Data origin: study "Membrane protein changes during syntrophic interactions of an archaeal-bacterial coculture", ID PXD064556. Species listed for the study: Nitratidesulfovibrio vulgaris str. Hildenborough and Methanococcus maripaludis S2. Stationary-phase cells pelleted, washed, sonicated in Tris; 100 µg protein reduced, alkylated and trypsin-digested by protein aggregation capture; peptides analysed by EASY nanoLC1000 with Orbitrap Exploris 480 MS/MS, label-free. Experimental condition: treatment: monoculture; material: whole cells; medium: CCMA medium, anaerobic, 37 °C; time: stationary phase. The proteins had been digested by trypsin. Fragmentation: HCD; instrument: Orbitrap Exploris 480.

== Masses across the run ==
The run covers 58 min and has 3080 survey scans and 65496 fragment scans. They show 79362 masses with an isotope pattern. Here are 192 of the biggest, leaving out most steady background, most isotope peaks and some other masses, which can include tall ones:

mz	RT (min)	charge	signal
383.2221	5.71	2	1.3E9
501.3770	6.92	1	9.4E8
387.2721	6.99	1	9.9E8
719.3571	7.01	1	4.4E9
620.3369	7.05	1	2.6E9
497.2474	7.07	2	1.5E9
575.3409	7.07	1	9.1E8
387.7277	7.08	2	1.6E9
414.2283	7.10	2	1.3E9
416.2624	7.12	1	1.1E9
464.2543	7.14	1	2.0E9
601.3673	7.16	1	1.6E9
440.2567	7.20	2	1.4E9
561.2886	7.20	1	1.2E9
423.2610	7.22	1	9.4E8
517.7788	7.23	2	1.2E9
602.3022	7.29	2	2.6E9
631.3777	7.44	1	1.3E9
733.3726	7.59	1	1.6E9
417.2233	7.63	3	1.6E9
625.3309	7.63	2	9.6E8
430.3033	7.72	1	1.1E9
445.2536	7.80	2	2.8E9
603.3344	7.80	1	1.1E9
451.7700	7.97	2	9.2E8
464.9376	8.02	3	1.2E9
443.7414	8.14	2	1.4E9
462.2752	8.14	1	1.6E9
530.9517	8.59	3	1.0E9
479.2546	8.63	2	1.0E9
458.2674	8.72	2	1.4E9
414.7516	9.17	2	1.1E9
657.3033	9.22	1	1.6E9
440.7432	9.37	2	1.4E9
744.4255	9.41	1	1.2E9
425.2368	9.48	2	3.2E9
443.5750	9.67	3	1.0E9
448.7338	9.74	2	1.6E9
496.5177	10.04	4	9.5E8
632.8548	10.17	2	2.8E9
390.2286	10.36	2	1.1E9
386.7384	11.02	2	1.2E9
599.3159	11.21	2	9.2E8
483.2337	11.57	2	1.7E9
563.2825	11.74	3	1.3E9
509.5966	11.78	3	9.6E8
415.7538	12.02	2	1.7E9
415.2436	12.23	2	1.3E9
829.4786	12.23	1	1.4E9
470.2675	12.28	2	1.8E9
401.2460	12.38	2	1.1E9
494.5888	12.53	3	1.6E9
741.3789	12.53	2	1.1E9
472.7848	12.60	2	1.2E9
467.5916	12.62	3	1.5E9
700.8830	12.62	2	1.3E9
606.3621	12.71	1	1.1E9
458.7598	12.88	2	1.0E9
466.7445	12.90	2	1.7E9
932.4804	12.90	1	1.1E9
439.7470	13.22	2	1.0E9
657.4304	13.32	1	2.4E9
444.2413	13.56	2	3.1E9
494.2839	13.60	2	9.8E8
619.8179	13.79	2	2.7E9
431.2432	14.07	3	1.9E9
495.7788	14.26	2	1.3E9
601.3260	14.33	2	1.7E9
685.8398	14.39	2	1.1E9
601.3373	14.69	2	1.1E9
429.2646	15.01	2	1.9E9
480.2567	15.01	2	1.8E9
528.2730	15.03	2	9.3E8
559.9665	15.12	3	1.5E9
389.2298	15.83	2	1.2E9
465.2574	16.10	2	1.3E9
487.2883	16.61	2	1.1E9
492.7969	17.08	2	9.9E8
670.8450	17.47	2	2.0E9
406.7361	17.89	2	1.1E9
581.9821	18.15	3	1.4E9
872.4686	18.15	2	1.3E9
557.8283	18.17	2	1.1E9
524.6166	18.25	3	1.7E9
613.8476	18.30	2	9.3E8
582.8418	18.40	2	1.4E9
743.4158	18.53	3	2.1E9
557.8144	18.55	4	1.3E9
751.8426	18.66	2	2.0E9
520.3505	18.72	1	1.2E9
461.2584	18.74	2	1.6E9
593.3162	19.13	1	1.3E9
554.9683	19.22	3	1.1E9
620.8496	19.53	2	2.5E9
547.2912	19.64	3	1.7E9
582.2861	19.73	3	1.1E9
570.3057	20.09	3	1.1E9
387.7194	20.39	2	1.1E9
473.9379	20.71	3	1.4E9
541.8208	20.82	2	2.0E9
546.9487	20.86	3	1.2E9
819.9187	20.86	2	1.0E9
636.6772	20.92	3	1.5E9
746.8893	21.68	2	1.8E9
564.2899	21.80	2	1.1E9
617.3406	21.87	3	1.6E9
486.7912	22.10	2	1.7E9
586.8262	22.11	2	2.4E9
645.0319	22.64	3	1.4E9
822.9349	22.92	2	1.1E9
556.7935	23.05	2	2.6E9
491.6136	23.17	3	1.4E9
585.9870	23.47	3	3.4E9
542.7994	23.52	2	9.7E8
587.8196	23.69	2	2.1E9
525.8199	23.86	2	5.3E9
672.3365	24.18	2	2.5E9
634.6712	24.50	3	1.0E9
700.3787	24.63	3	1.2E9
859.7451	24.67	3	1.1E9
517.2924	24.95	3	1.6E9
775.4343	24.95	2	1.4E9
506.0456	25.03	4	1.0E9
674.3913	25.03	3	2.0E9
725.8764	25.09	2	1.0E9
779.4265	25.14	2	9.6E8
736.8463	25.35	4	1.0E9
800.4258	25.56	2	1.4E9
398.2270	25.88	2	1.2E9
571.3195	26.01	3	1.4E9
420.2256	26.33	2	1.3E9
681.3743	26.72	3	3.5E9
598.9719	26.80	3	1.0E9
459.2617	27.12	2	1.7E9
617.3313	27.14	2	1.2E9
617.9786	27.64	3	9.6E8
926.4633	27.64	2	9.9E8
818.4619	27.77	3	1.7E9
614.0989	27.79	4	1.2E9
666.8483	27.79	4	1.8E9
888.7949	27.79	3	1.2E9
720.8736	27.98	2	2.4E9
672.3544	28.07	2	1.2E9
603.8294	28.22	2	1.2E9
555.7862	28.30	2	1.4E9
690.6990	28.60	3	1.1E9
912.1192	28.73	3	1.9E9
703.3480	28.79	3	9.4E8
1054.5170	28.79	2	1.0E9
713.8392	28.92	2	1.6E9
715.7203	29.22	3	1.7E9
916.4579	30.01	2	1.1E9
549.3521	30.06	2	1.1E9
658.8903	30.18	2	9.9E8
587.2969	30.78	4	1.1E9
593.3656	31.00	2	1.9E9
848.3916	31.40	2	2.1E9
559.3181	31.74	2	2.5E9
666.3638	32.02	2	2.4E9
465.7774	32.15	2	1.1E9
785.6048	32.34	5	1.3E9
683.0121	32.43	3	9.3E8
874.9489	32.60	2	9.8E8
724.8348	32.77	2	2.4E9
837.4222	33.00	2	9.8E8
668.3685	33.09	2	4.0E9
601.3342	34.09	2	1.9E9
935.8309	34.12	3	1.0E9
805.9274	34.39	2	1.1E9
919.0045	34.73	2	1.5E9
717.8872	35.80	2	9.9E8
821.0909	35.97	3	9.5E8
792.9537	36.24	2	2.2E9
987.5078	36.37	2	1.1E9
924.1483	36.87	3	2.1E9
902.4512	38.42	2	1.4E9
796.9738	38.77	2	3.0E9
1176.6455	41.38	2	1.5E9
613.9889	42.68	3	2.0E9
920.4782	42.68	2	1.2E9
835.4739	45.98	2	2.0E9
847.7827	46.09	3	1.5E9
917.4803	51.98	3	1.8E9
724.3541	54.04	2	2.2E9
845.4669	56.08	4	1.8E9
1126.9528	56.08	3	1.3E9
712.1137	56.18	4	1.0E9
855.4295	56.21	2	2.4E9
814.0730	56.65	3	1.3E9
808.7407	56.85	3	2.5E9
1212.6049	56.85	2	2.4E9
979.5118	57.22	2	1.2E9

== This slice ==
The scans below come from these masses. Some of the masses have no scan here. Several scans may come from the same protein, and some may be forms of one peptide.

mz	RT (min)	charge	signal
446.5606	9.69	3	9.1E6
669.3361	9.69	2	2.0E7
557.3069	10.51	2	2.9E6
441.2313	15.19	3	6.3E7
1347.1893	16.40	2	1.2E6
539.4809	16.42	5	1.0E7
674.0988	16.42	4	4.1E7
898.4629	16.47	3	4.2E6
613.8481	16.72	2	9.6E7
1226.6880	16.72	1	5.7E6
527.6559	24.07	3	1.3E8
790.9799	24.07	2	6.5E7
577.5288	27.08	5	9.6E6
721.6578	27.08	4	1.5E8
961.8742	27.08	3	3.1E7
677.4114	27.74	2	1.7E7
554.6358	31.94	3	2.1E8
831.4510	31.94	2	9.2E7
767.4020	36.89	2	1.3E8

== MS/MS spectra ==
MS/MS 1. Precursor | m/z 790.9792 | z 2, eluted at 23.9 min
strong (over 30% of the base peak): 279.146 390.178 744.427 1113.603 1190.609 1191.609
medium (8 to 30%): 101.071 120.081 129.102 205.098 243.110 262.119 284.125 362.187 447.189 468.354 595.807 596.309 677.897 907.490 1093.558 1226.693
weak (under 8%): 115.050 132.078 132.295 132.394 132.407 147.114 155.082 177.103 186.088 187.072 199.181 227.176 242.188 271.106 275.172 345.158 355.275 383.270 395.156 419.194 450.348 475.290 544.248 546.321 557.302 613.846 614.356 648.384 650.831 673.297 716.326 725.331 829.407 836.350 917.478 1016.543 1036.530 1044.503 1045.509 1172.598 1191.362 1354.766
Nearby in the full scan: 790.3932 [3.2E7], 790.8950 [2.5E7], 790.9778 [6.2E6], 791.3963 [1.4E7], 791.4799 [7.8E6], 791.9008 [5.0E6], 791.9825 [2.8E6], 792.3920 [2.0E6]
Top hit: IIKLPVNTTAVNAAR
Chance of being right: 90%
Source protein: S-adenosylmethionine synthase (mat, P0CW63)
Matched peaks: 917.478 = y9; 1016.543 = y10; 1113.603 = y11; 557.302 = y11^2; 1226.693 = y12; 613.846 = y12^2; 1354.766 = y13; 677.897 = y13^2; 227.176 = b2; 355.275 = b3; 468.354 = b4; 450.348 = b4-18; 199.181 = a2

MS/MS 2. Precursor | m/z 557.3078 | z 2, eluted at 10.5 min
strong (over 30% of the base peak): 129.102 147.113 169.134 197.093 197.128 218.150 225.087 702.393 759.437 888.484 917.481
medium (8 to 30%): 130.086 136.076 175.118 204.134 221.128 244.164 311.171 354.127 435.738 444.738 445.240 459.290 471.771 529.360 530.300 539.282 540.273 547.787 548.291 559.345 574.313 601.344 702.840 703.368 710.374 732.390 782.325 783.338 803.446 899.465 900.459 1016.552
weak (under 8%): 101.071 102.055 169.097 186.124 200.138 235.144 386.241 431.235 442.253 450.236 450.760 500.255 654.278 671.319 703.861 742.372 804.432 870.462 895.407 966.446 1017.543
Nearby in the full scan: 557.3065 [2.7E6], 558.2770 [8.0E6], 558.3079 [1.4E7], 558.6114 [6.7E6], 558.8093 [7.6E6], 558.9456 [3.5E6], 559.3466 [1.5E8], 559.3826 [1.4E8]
Top hit: PVNTTAVNAAR
Chance of being right: 99%
Source protein: S-adenosylmethionine synthase (mat, P0CW63)
Matched peaks: 175.118 = y1; 431.235 = y4; 530.300 = y5; 601.344 = y6; 702.393 = y7; 803.446 = y8; 917.481 = y9; 1016.552 = y10; 197.128 = b2; 311.171 = b3; 899.465 = y9-18; 900.459 = y9-17; 450.236 = y9-18^2; 500.255 = y10-17^2; 169.134 = a2; 548.291 = precursor-18^2

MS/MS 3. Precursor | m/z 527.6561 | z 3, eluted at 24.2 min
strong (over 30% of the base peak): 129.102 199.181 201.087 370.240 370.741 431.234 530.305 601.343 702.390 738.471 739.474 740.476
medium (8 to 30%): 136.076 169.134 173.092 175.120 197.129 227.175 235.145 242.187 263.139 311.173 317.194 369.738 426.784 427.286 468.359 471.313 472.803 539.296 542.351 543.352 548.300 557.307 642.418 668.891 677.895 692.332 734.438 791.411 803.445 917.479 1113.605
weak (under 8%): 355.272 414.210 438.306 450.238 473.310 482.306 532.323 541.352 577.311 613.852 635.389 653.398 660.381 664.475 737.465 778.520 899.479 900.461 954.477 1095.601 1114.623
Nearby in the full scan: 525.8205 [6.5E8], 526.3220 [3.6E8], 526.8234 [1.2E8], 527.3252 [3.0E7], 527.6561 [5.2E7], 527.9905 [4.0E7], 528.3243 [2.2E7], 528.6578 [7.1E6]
The same neutral mass as scan 1, in a different charge state and at about the same time. The peaks in common include scan 1's b2, b3, b4, y9, y11, y11^2, y12^2 and y13^2.
Top hit: IIKLPVNTTAVNAAR
Chance of being right: 99%
Source protein: S-adenosylmethionine synthase (mat, P0CW63)
Matched peaks: 175.120 = y1; 317.194 = y3; 431.234 = y4; 530.305 = y5; 601.343 = y6; 702.390 = y7; 803.445 = y8; 917.479 = y9; 1113.605 = y11; 557.307 = y11^2; 613.852 = y12^2; 677.895 = y13^2; 734.438 = y14^2; 227.175 = b2; 355.272 = b3; 468.359 = b4; 664.475 = b6; 778.520 = b7; 414.210 = y4-17; 899.479 = y9-18; 900.461 = y9-17; 450.238 = y9-18^2; 1095.601 = y11-18; 548.300 = y11-18^2; 668.891 = y13-18^2; 169.134 = b3-18^2; 199.181 = a2; 173.092 = internal TA; 197.129 = internal PV; 242.187 = internal IK; 311.173 = internal PVN; 438.306 = internal KLPV

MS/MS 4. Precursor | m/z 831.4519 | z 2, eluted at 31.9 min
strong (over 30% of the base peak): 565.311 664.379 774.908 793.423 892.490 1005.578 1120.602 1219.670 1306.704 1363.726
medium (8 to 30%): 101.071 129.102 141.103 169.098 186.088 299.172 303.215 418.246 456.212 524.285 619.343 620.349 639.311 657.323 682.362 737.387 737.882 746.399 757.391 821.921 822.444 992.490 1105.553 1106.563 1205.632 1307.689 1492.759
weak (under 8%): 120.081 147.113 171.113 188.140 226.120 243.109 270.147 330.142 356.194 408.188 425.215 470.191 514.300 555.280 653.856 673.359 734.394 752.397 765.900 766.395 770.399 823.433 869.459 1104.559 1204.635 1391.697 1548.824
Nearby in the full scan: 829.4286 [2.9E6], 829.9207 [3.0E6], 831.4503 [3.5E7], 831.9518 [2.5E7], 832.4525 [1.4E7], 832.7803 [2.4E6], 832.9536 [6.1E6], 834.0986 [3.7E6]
Top hit: IGQGSVDLVEVFDRK
Chance of being right: 99%
Source protein: S-adenosylmethionine synthase (mat, P0CW63)
Matched peaks: 147.113 = y1; 303.215 = y2; 418.246 = y3; 565.311 = y4; 664.379 = y5; 793.423 = y6; 892.490 = y7; 1005.578 = y8; 1120.602 = y9; 1219.670 = y10; 1306.704 = y11; 653.856 = y11^2; 1363.726 = y12; 682.362 = y12^2; 746.399 = y13^2; 774.908 = y14^2; 171.113 = b2; 299.172 = b3; 356.194 = b4; 657.323 = b7; 770.399 = b8; 129.102 = y1-18; 673.359 = y12-18^2; 737.387 = y13-18^2; 737.882 = y13-17^2; 765.900 = y14-18^2; 766.395 = y14-17^2; 425.215 = b5-18; 524.285 = b6-18; 639.311 = b7-18; 752.397 = b8-18; 822.444 = precursor-18^2; 186.088 = internal GQ; 243.109 = internal GQG; 330.142 = internal GQGS; 101.071 = imm Q; 120.081 = imm F

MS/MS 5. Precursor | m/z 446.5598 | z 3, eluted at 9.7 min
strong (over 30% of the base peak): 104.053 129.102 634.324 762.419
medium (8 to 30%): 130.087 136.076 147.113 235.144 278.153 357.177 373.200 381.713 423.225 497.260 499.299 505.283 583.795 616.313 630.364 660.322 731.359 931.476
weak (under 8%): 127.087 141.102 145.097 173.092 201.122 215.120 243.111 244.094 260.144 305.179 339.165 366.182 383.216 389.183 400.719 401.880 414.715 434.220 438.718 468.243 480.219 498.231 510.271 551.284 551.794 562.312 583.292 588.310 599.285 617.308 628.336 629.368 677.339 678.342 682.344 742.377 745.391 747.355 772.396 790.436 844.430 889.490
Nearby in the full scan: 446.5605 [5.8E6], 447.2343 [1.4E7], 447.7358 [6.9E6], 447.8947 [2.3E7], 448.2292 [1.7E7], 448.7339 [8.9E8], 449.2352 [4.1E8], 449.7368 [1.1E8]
Top hit: ATM[Oxidation]EVLDKETGK
Chance of being right: 99%
Source protein: S-adenosylmethionine synthase (mat, P0CW63)
Matched peaks: 147.113 = y1; 305.179 = y3; 434.220 = y4; 562.312 = y5; 677.339 = y6; 790.436 = y7; 889.490 = y8; 583.292 = y10^2; 173.092 = b2; 129.102 = y1-18; 130.087 = y1-17; 660.322 = y6-17; 145.097 = a2; 104.053 = imm M

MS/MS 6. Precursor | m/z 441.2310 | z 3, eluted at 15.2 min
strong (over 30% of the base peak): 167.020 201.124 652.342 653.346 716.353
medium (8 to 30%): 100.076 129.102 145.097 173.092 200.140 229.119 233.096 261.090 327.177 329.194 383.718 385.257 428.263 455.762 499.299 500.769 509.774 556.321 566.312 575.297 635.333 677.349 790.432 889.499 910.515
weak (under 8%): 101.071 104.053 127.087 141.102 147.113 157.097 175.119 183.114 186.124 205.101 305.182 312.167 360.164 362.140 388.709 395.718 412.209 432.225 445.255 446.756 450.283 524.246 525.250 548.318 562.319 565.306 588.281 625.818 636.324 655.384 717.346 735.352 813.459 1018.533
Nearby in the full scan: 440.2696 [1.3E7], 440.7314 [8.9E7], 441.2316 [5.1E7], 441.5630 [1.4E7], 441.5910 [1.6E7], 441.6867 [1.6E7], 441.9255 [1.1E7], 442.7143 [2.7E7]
Against scan 5, this peptide measures about 15.99 Da lighter. Recurring here: scan 5's b2, y1, y3, y5, y6, y7 and y8. Shifted by that mass, divided by the ion's charge: scan 5's y10^2 to 575.297.
Top hit: ATMEVLDKETGK
Chance of being right: 99%
Source protein: S-adenosylmethionine synthase (mat, P0CW63)
Matched peaks: 147.113 = y1; 305.182 = y3; 562.319 = y5; 677.349 = y6; 790.432 = y7; 395.718 = y7^2; 889.499 = y8; 445.255 = y8^2; 1018.533 = y9; 509.774 = y9^2; 575.297 = y10^2; 625.818 = y11^2; 173.092 = b2; 588.281 = b11^2; 129.102 = y1-18; 186.124 = y2-18; 500.769 = y9-18^2; 145.097 = a2; 104.053 = imm M

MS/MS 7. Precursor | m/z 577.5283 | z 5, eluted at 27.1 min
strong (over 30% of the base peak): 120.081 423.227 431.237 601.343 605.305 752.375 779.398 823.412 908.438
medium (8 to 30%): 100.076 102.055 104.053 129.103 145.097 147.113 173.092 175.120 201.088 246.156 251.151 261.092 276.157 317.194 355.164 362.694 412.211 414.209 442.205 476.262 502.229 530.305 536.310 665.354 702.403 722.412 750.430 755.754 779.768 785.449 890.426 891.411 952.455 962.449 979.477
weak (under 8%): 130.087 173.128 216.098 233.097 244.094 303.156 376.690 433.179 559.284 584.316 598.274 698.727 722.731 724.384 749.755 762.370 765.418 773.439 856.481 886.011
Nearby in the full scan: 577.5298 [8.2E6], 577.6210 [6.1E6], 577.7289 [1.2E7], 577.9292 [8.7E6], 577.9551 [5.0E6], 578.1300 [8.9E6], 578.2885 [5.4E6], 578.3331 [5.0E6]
Against scan 3, the neutral mass is about 1302.66 Da heavier. Recurring here: that scan's y1, y3, y4, y5 and y6.
Top hit: ATMEVLDKETGKIIKLPVNTTAVNAAR
Chance of being right: 90%
Source protein: S-adenosylmethionine synthase (mat, P0CW63)
Matched peaks: 175.120 = y1; 246.156 = y2; 317.194 = y3; 431.237 = y4; 530.305 = y5; 601.343 = y6; 173.092 = b2; 433.179 = b4; 765.418 = b14^2; 886.011 = b16^2; 785.449 = b22^3; 856.481 = b24^3; 414.209 = y4-17; 584.316 = y6-17; 145.097 = a2; 102.055 = imm E; 104.053 = imm M
Probable co-eluting peptide: IHPQEFAENEIFEK, 3+, precursor 577.62. Ions: 147.113 = y1; 251.151 = b2; 276.157 = y2; 423.227 = y3; 476.262 = b4; 536.310 = y4; 605.305 = b5; 665.354 = y5; 752.375 = b6; 779.398 = y6; 823.412 = b7; 908.438 = y7; 952.455 = b8; 979.477 = y8

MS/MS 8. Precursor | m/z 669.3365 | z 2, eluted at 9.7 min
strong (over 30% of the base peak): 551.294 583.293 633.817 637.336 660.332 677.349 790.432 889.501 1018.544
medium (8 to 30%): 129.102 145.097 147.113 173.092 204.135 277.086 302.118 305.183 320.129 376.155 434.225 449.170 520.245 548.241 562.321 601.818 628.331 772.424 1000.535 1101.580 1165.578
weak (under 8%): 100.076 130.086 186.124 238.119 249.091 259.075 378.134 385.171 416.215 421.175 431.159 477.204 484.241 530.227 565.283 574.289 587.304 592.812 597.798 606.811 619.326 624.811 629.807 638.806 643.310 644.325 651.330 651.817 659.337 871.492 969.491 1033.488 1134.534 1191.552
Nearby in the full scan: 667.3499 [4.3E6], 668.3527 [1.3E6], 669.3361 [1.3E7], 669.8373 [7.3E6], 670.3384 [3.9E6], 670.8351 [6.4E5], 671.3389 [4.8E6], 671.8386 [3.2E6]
Same neutral mass as scan 5, in a different charge state and at about the same time. Recurring here: scan 5's y1, y3, y4, y5, y6, y7, y8 and y10^2.
Top hit: ATM[Oxidation]EVLDKETGK
Chance of being right: 99%
Source protein: S-adenosylmethionine synthase (mat, P0CW63)
Matched peaks: 147.113 = y1; 204.135 = y2; 305.183 = y3; 434.225 = y4; 562.321 = y5; 677.349 = y6; 790.432 = y7; 889.501 = y8; 1018.544 = y9; 1165.578 = y10; 583.293 = y10^2; 633.817 = y11^2; 173.092 = b2; 320.129 = b3; 449.170 = b4; 548.241 = b5; 1033.488 = b9; 1134.534 = b10; 1191.552 = b11; 129.102 = y1-18; 130.086 = y1-17; 186.124 = y2-18; 416.215 = y4-18; 659.337 = y6-18; 772.424 = y7-18; 871.492 = y8-18; 1000.535 = y9-18; 1101.580 = y10-64; 551.294 = y10-64^2; 574.289 = y10-18^2; 601.818 = y11-64^2; 624.811 = y11-18^2; 302.118 = b3-18; 385.171 = b4-64; 431.159 = b4-18; 484.241 = b5-64; 530.227 = b5-18; 643.310 = b6-18; 969.491 = b9-64; 145.097 = a2; 421.175 = a4; 520.245 = a5; 637.336 = precursor-64^2; 660.332 = precursor-18^2; 249.091 = internal TM[Oxidation]; 259.075 = internal M[Oxidation]E-18; 277.086 = internal M[Oxidation]E; 376.155 = internal M[Oxidation]EV; 378.134 = internal TM[Oxidation]E; 477.204 = internal TM[Oxidation]EV

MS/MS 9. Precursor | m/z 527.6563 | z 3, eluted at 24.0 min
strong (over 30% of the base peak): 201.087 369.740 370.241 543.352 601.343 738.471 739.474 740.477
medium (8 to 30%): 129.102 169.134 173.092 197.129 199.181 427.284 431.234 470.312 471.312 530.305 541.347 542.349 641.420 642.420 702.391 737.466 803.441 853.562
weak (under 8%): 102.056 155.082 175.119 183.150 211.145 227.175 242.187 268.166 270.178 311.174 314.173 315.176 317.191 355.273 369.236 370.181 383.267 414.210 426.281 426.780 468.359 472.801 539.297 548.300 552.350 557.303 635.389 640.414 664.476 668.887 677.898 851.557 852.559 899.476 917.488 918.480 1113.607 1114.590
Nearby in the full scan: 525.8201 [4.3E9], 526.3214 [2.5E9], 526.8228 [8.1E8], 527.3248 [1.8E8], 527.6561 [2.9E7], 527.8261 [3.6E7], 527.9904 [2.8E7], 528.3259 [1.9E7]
The same precursor as scan 3 and at about the same time. The peaks in common include scan 3's y5, y6, y7, y8, y9, y11, y11^2 and y13^2.
Top hit: IIKLPVNTTAVNAAR
Chance of being right: 99%
Source protein: S-adenosylmethionine synthase (mat, P0CW63)
Matched peaks: 175.119 = y1; 317.191 = y3; 431.234 = y4; 530.305 = y5; 601.343 = y6; 702.391 = y7; 803.441 = y8; 917.488 = y9; 1113.607 = y11; 557.303 = y11^2; 677.898 = y13^2; 227.175 = b2; 355.273 = b3; 468.359 = b4; 664.476 = b6; 414.210 = y4-17; 899.476 = y9-18; 548.300 = y11-18^2; 668.887 = y13-18^2; 169.134 = b3-18^2; 199.181 = a2; 311.174 = internal PVN

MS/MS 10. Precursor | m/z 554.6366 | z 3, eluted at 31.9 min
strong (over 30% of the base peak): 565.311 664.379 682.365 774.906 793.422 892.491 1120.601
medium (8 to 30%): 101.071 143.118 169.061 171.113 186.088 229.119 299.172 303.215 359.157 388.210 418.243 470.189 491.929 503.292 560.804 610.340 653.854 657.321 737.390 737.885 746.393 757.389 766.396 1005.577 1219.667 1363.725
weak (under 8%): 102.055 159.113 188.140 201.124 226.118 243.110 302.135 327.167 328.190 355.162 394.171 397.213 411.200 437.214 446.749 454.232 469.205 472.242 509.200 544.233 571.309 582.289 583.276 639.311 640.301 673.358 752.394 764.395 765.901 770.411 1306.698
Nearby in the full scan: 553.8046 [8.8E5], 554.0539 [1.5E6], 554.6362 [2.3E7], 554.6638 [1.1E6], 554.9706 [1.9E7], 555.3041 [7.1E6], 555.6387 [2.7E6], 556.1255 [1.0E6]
Same neutral mass as scan 4, at another charge and at about the same time. The peaks in common include scan 4's y9, y10, y11, y11^2, y12, y12^2, y13^2 and y14^2.
Top hit: IGQGSVDLVEVFDRK
Chance of being right: 99%
Source protein: S-adenosylmethionine synthase (mat, P0CW63)
Matched peaks: 303.215 = y2; 418.243 = y3; 565.311 = y4; 664.379 = y5; 793.422 = y6; 397.213 = y6^2; 892.491 = y7; 446.749 = y7^2; 1005.577 = y8; 503.292 = y8^2; 1120.601 = y9; 560.804 = y9^2; 1219.667 = y10; 610.340 = y10^2; 1306.698 = y11; 653.854 = y11^2; 1363.725 = y12; 682.365 = y12^2; 746.393 = y13^2; 774.906 = y14^2; 171.113 = b2; 299.172 = b3; 657.321 = b7; 770.411 = b8; 388.210 = y6-18^2; 673.358 = y12-18^2; 737.390 = y13-18^2; 737.885 = y13-17^2; 765.901 = y14-18^2; 766.396 = y14-17^2; 639.311 = b7-18; 640.301 = b7-17; 752.394 = b8-18; 143.118 = a2; 186.088 = internal GQ; 201.124 = internal DL-28; 229.119 = internal DL; 243.110 = internal GQG; 302.135 = internal SVD; 328.190 = internal VDL; 359.157 = internal GSVD; 101.071 = imm Q; 102.055 = imm E

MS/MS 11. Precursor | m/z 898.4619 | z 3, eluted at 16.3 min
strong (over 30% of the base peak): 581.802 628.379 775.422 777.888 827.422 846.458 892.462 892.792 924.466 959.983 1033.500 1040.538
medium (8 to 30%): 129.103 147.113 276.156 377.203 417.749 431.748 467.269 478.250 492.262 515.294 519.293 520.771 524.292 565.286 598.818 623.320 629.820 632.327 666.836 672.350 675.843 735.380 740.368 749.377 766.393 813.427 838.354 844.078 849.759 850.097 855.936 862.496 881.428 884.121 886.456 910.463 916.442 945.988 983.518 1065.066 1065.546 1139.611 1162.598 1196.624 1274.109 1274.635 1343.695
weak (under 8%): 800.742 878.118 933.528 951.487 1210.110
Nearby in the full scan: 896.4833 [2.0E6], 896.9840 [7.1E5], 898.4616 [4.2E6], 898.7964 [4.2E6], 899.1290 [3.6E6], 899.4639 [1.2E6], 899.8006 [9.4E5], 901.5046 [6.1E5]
Top hit: KRTEIPHANDTSFGVGHAPLSTTEK
Chance of being right: 99%
Source protein: S-adenosylmethionine synthase (mat, P0CW63)
Matched peaks: 147.113 = y1; 276.156 = y2; 377.203 = y3; 478.250 = y4; 565.286 = y5; 775.422 = y7; 846.458 = y8; 983.518 = y9; 492.262 = y9^2; 1040.538 = y10; 520.771 = y10^2; 1139.611 = y11; 1196.624 = y12; 598.818 = y12^2; 1343.695 = y13; 672.350 = y13^2; 766.393 = y15^2; 916.442 = y18^2; 1033.500 = y20^2; 515.294 = b4; 628.379 = b5; 862.496 = b7; 431.748 = b7^2; 933.528 = b8; 467.269 = b8^2; 524.292 = b9^2; 1162.598 = b10; 581.802 = b10^2; 632.327 = b11^2; 675.843 = b12^2; 749.377 = b13^2; 777.888 = b14^2; 827.422 = b15^2; 855.936 = b16^2; 924.466 = b17^2; 959.983 = b18^2; 129.103 = y1-18; 1274.635 = y24-17^2; 623.320 = b11-18^2; 666.836 = b12-18^2; 740.368 = b13-18^2; 892.462 = precursor-18^3; 892.792 = precursor-17^3

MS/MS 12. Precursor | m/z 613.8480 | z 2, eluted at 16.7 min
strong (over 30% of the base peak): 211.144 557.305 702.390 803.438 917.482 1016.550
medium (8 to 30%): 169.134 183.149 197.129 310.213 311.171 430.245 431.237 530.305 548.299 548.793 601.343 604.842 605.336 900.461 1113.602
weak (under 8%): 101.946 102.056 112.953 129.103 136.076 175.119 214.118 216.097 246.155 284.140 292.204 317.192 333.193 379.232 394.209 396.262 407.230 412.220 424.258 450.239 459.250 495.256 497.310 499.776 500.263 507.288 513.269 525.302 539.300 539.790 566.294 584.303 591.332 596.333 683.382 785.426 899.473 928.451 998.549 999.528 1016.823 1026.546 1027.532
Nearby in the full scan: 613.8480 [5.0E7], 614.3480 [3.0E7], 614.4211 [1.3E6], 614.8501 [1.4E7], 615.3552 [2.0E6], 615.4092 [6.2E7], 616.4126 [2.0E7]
Against scan 2, this peptide measures about 113.08 Da heavier. Recurring here: that scan's y1, y4, y5, y6, y7, y8, y9 and y10. Shifted by that mass: that scan's b2 to 310.213 (b3 here), b3 to 424.258 (b4 here).
Top hit: LPVNTTAVNAAR
Chance of being right: 99%
Source protein: S-adenosylmethionine synthase (mat, P0CW63)
Matched peaks: 175.119 = y1; 246.155 = y2; 317.192 = y3; 431.237 = y4; 530.305 = y5; 601.343 = y6; 702.390 = y7; 803.438 = y8; 917.482 = y9; 1016.550 = y10; 1113.602 = y11; 557.305 = y11^2; 211.144 = b2; 310.213 = b3; 424.258 = b4; 525.302 = b5; 785.426 = y8-18; 899.473 = y9-18; 900.461 = y9-17; 450.239 = y9-18^2; 999.528 = y10-17; 499.776 = y10-18^2; 500.263 = y10-17^2; 548.299 = y11-18^2; 548.793 = y11-17^2; 292.204 = b3-18; 407.230 = b4-17; 507.288 = b5-18; 183.149 = a2; 396.262 = a4; 497.310 = a5; 604.842 = precursor-18^2; 605.336 = precursor-17^2; 169.134 = internal PV-28; 197.129 = internal PV; 214.118 = internal VN; 216.097 = internal NT; 311.171 = internal PVN; 412.220 = internal PVNT; 513.269 = internal PVNTT; 584.303 = internal PVNTTA

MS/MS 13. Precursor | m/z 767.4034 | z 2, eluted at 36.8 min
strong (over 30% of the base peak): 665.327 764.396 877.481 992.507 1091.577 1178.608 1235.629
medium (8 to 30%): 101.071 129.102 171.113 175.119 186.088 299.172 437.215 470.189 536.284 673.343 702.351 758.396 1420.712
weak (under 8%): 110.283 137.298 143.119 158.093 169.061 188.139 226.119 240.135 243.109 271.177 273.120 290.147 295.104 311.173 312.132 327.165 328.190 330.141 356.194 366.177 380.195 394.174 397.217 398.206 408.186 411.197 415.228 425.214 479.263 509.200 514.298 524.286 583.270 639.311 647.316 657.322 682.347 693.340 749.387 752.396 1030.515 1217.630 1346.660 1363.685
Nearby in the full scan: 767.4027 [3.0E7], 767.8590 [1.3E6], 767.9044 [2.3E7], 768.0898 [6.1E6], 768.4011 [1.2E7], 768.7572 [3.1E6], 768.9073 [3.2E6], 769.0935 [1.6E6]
Relative to scan 10, the neutral mass is about 128.10 Da lighter. The peaks in common include that scan's b2, b3 and b7. Moved by the same mass: scan 10's y2 to 175.119 (y1 here), y3 to 290.147 (y2 here), y4 to 437.215 (y3 here), y5 to 536.284 (y4 here), y6 to 665.327 (y5 here).
Top hit: IGQGSVDLVEVFDR
Chance of being right: 99%
Source protein: S-adenosylmethionine synthase (mat, P0CW63)
Matched peaks: 175.119 = y1; 290.147 = y2; 437.215 = y3; 536.284 = y4; 665.327 = y5; 764.396 = y6; 877.481 = y7; 992.507 = y8; 1091.577 = y9; 1178.608 = y10; 1235.629 = y11; 1363.685 = y12; 682.347 = y12^2; 1420.712 = y13; 171.113 = b2; 299.172 = b3; 356.194 = b4; 657.322 = b7; 158.093 = y1-17; 273.120 = y2-17; 647.316 = y5-18; 1217.630 = y11-18; 1346.660 = y12-17; 673.343 = y12-18^2; 702.351 = y13-17^2; 425.214 = b5-18; 524.286 = b6-18; 639.311 = b7-18; 752.396 = b8-18; 143.119 = a2; 271.177 = a3; 758.396 = precursor-18^2; 186.088 = internal GQ; 243.109 = internal GQG; 328.190 = internal VDL; 330.141 = internal GQGS; 101.071 = imm Q

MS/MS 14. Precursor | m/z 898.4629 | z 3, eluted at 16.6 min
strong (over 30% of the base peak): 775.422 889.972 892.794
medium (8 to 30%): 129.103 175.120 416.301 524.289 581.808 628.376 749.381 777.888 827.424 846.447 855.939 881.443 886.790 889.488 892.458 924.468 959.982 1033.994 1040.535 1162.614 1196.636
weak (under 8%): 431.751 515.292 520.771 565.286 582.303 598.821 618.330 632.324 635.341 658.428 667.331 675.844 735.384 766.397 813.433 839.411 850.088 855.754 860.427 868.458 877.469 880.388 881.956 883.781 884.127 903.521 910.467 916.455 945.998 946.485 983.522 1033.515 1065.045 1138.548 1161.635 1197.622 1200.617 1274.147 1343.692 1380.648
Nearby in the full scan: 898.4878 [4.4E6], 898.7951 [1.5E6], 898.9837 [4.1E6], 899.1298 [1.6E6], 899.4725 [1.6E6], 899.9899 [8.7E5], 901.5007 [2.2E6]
The same precursor as scan 11 and at about the same time. Shared peaks include scan 11's y10, y10^2, y12, y12^2, y13, y15^2, y18^2 and y20^2.
Top hit: KRTEIPHANDTSFGVGHAPLSTTEK
Chance of being right: 99%
Source protein: S-adenosylmethionine synthase (mat, P0CW63)
Matched peaks: 565.286 = y5; 775.422 = y7; 846.447 = y8; 983.522 = y9; 1040.535 = y10; 520.771 = y10^2; 1196.636 = y12; 598.821 = y12^2; 1343.692 = y13; 766.397 = y15^2; 916.455 = y18^2; 1033.515 = y20^2; 515.292 = b4; 628.376 = b5; 431.751 = b7^2; 524.289 = b9^2; 1162.614 = b10; 581.808 = b10^2; 632.324 = b11^2; 675.844 = b12^2; 749.381 = b13^2; 777.888 = b14^2; 827.424 = b15^2; 855.939 = b16^2; 924.468 = b17^2; 959.982 = b18^2; 1065.045 = b20^2; 1274.147 = b24^2; 129.103 = y1-18; 667.331 = b12-17^2; 1200.617 = b23-18^2; 892.458 = precursor-18^3; 892.794 = precursor-17^3
Probable co-eluting peptide: RNHLNPNYELEKLR, 2+, precursor 898.48. Ions: 175.120 = y1; 416.301 = y3; 635.341 = b5; 658.428 = y5; 1138.548 = b9; 1161.635 = y9

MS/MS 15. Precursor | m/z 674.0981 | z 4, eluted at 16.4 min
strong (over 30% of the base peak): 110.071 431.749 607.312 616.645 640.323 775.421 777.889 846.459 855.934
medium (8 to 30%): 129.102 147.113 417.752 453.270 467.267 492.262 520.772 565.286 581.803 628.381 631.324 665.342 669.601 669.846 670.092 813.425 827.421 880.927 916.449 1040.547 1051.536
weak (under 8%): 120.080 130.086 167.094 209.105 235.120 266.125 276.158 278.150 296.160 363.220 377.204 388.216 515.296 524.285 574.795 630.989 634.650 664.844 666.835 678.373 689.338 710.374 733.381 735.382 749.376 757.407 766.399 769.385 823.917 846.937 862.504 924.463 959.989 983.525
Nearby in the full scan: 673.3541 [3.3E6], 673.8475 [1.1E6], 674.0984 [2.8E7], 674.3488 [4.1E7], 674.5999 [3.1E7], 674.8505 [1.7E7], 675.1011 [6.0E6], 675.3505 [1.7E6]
Same neutral mass as scan 11, in a different charge state and at about the same time. Recurring here: scan 11's y7, y8, y9, y9^2, y10, y10^2, y15^2 and y18^2.
Top hit: KRTEIPHANDTSFGVGHAPLSTTEK
Chance of being right: 99%
Source protein: S-adenosylmethionine synthase (mat, P0CW63)
Matched peaks: 147.113 = y1; 276.158 = y2; 377.204 = y3; 565.286 = y5; 678.373 = y6; 775.421 = y7; 388.216 = y7^2; 846.459 = y8; 983.525 = y9; 492.262 = y9^2; 1040.547 = y10; 520.772 = y10^2; 766.399 = y15^2; 823.917 = y16^2; 880.927 = y17^2; 916.449 = y18^2; 689.338 = y20^3; 515.296 = b4; 628.381 = b5; 363.220 = b6^2; 862.504 = b7; 431.749 = b7^2; 467.267 = b8^2; 524.285 = b9^2; 581.803 = b10^2; 749.376 = b13^2; 777.889 = b14^2; 827.421 = b15^2; 855.934 = b16^2; 924.463 = b17^2; 616.645 = b17^3; 959.989 = b18^2; 640.323 = b18^3; 710.374 = b20^3; 129.102 = y1-18; 130.086 = y1-17; 757.407 = y7-18; 666.835 = b12-18^2; 769.385 = b14-17^2; 846.937 = b16-18^2; 669.601 = precursor-18^4; 669.846 = precursor-17^4; 209.105 = internal HA; 235.120 = internal PH; 266.125 = internal GHA; 110.071 = imm H; 120.080 = imm F; 670.092 = precursor-17^4 M+1

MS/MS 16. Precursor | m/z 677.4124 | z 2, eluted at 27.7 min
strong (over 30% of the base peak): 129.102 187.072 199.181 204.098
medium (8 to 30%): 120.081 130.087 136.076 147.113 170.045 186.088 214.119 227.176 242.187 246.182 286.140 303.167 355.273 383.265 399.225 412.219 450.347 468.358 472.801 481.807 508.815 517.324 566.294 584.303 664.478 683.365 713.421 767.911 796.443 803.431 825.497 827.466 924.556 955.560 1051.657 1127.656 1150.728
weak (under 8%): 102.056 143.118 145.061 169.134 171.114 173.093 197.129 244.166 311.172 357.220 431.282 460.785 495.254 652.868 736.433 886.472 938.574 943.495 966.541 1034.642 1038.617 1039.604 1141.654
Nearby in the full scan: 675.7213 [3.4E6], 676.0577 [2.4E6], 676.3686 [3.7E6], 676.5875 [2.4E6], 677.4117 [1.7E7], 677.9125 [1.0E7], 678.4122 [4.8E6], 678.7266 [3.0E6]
Compared with scan 1, this peptide measures about 227.13 Da lighter. The peaks in common include that scan's b2, b3 and b4. Shifted by that mass: that scan's y11 to 886.472 (y9 here), y13 to 1127.656 (y11 here).
Top hit: IIKLPVNTTAVNA
Chance of being right: 99%
Source protein: S-adenosylmethionine synthase (mat, P0CW63)
Matched peaks: 204.098 = y2; 303.167 = y3; 886.472 = y9; 1127.656 = y11; 227.176 = b2; 355.273 = b3; 468.358 = b4; 664.478 = b6; 1051.657 = b10; 1150.728 = b11; 186.088 = y2-18; 187.072 = y2-17; 286.140 = y3-17; 450.347 = b4-18; 431.282 = b8-18^2; 481.807 = b9-18^2; 1034.642 = b10-17; 517.324 = b10-18^2; 199.181 = a2; 311.172 = internal PVN; 412.219 = internal PVNT; 584.303 = internal PVNTTA

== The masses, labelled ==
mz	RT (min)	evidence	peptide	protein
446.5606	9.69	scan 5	ATM[Oxidation]EVLDKETGK	mat
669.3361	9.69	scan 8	ATM[Oxidation]EVLDKETGK	mat
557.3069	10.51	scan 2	PVNTTAVNAAR	mat
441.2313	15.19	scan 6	ATMEVLDKETGK	mat
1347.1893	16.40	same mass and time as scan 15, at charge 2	KRTEIPHANDTSFGVGHAPLSTTEK	mat
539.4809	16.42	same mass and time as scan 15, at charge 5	KRTEIPHANDTSFGVGHAPLSTTEK	mat
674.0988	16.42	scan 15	KRTEIPHANDTSFGVGHAPLSTTEK	mat
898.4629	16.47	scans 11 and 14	KRTEIPHANDTSFGVGHAPLSTTEK	mat
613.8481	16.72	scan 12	LPVNTTAVNAAR	mat
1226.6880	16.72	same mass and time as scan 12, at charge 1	LPVNTTAVNAAR	mat
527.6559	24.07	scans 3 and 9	IIKLPVNTTAVNAAR	mat
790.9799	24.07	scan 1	IIKLPVNTTAVNAAR	mat
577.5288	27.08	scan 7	ATMEVLDKETGKIIKLPVNTTAVNAAR	mat
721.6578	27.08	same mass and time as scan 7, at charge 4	ATMEVLDKETGKIIKLPVNTTAVNAAR	mat
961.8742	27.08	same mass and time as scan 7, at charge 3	ATMEVLDKETGKIIKLPVNTTAVNAAR	mat
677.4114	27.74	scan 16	IIKLPVNTTAVNA	mat
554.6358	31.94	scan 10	IGQGSVDLVEVFDRK	mat
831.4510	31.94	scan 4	IGQGSVDLVEVFDRK	mat
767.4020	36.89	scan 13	IGQGSVDLVEVFDR	mat

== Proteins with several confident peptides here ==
- Scans 1, 2, 3, 4, 5, 6, 7, 8, 9, 10, 11, 12, 13, 14, 15 and 16: 9 peptides of S-adenosylmethionine synthase (mat, P0CW63). These scans cover residues 92-118 and 140-178 of its 405 residues.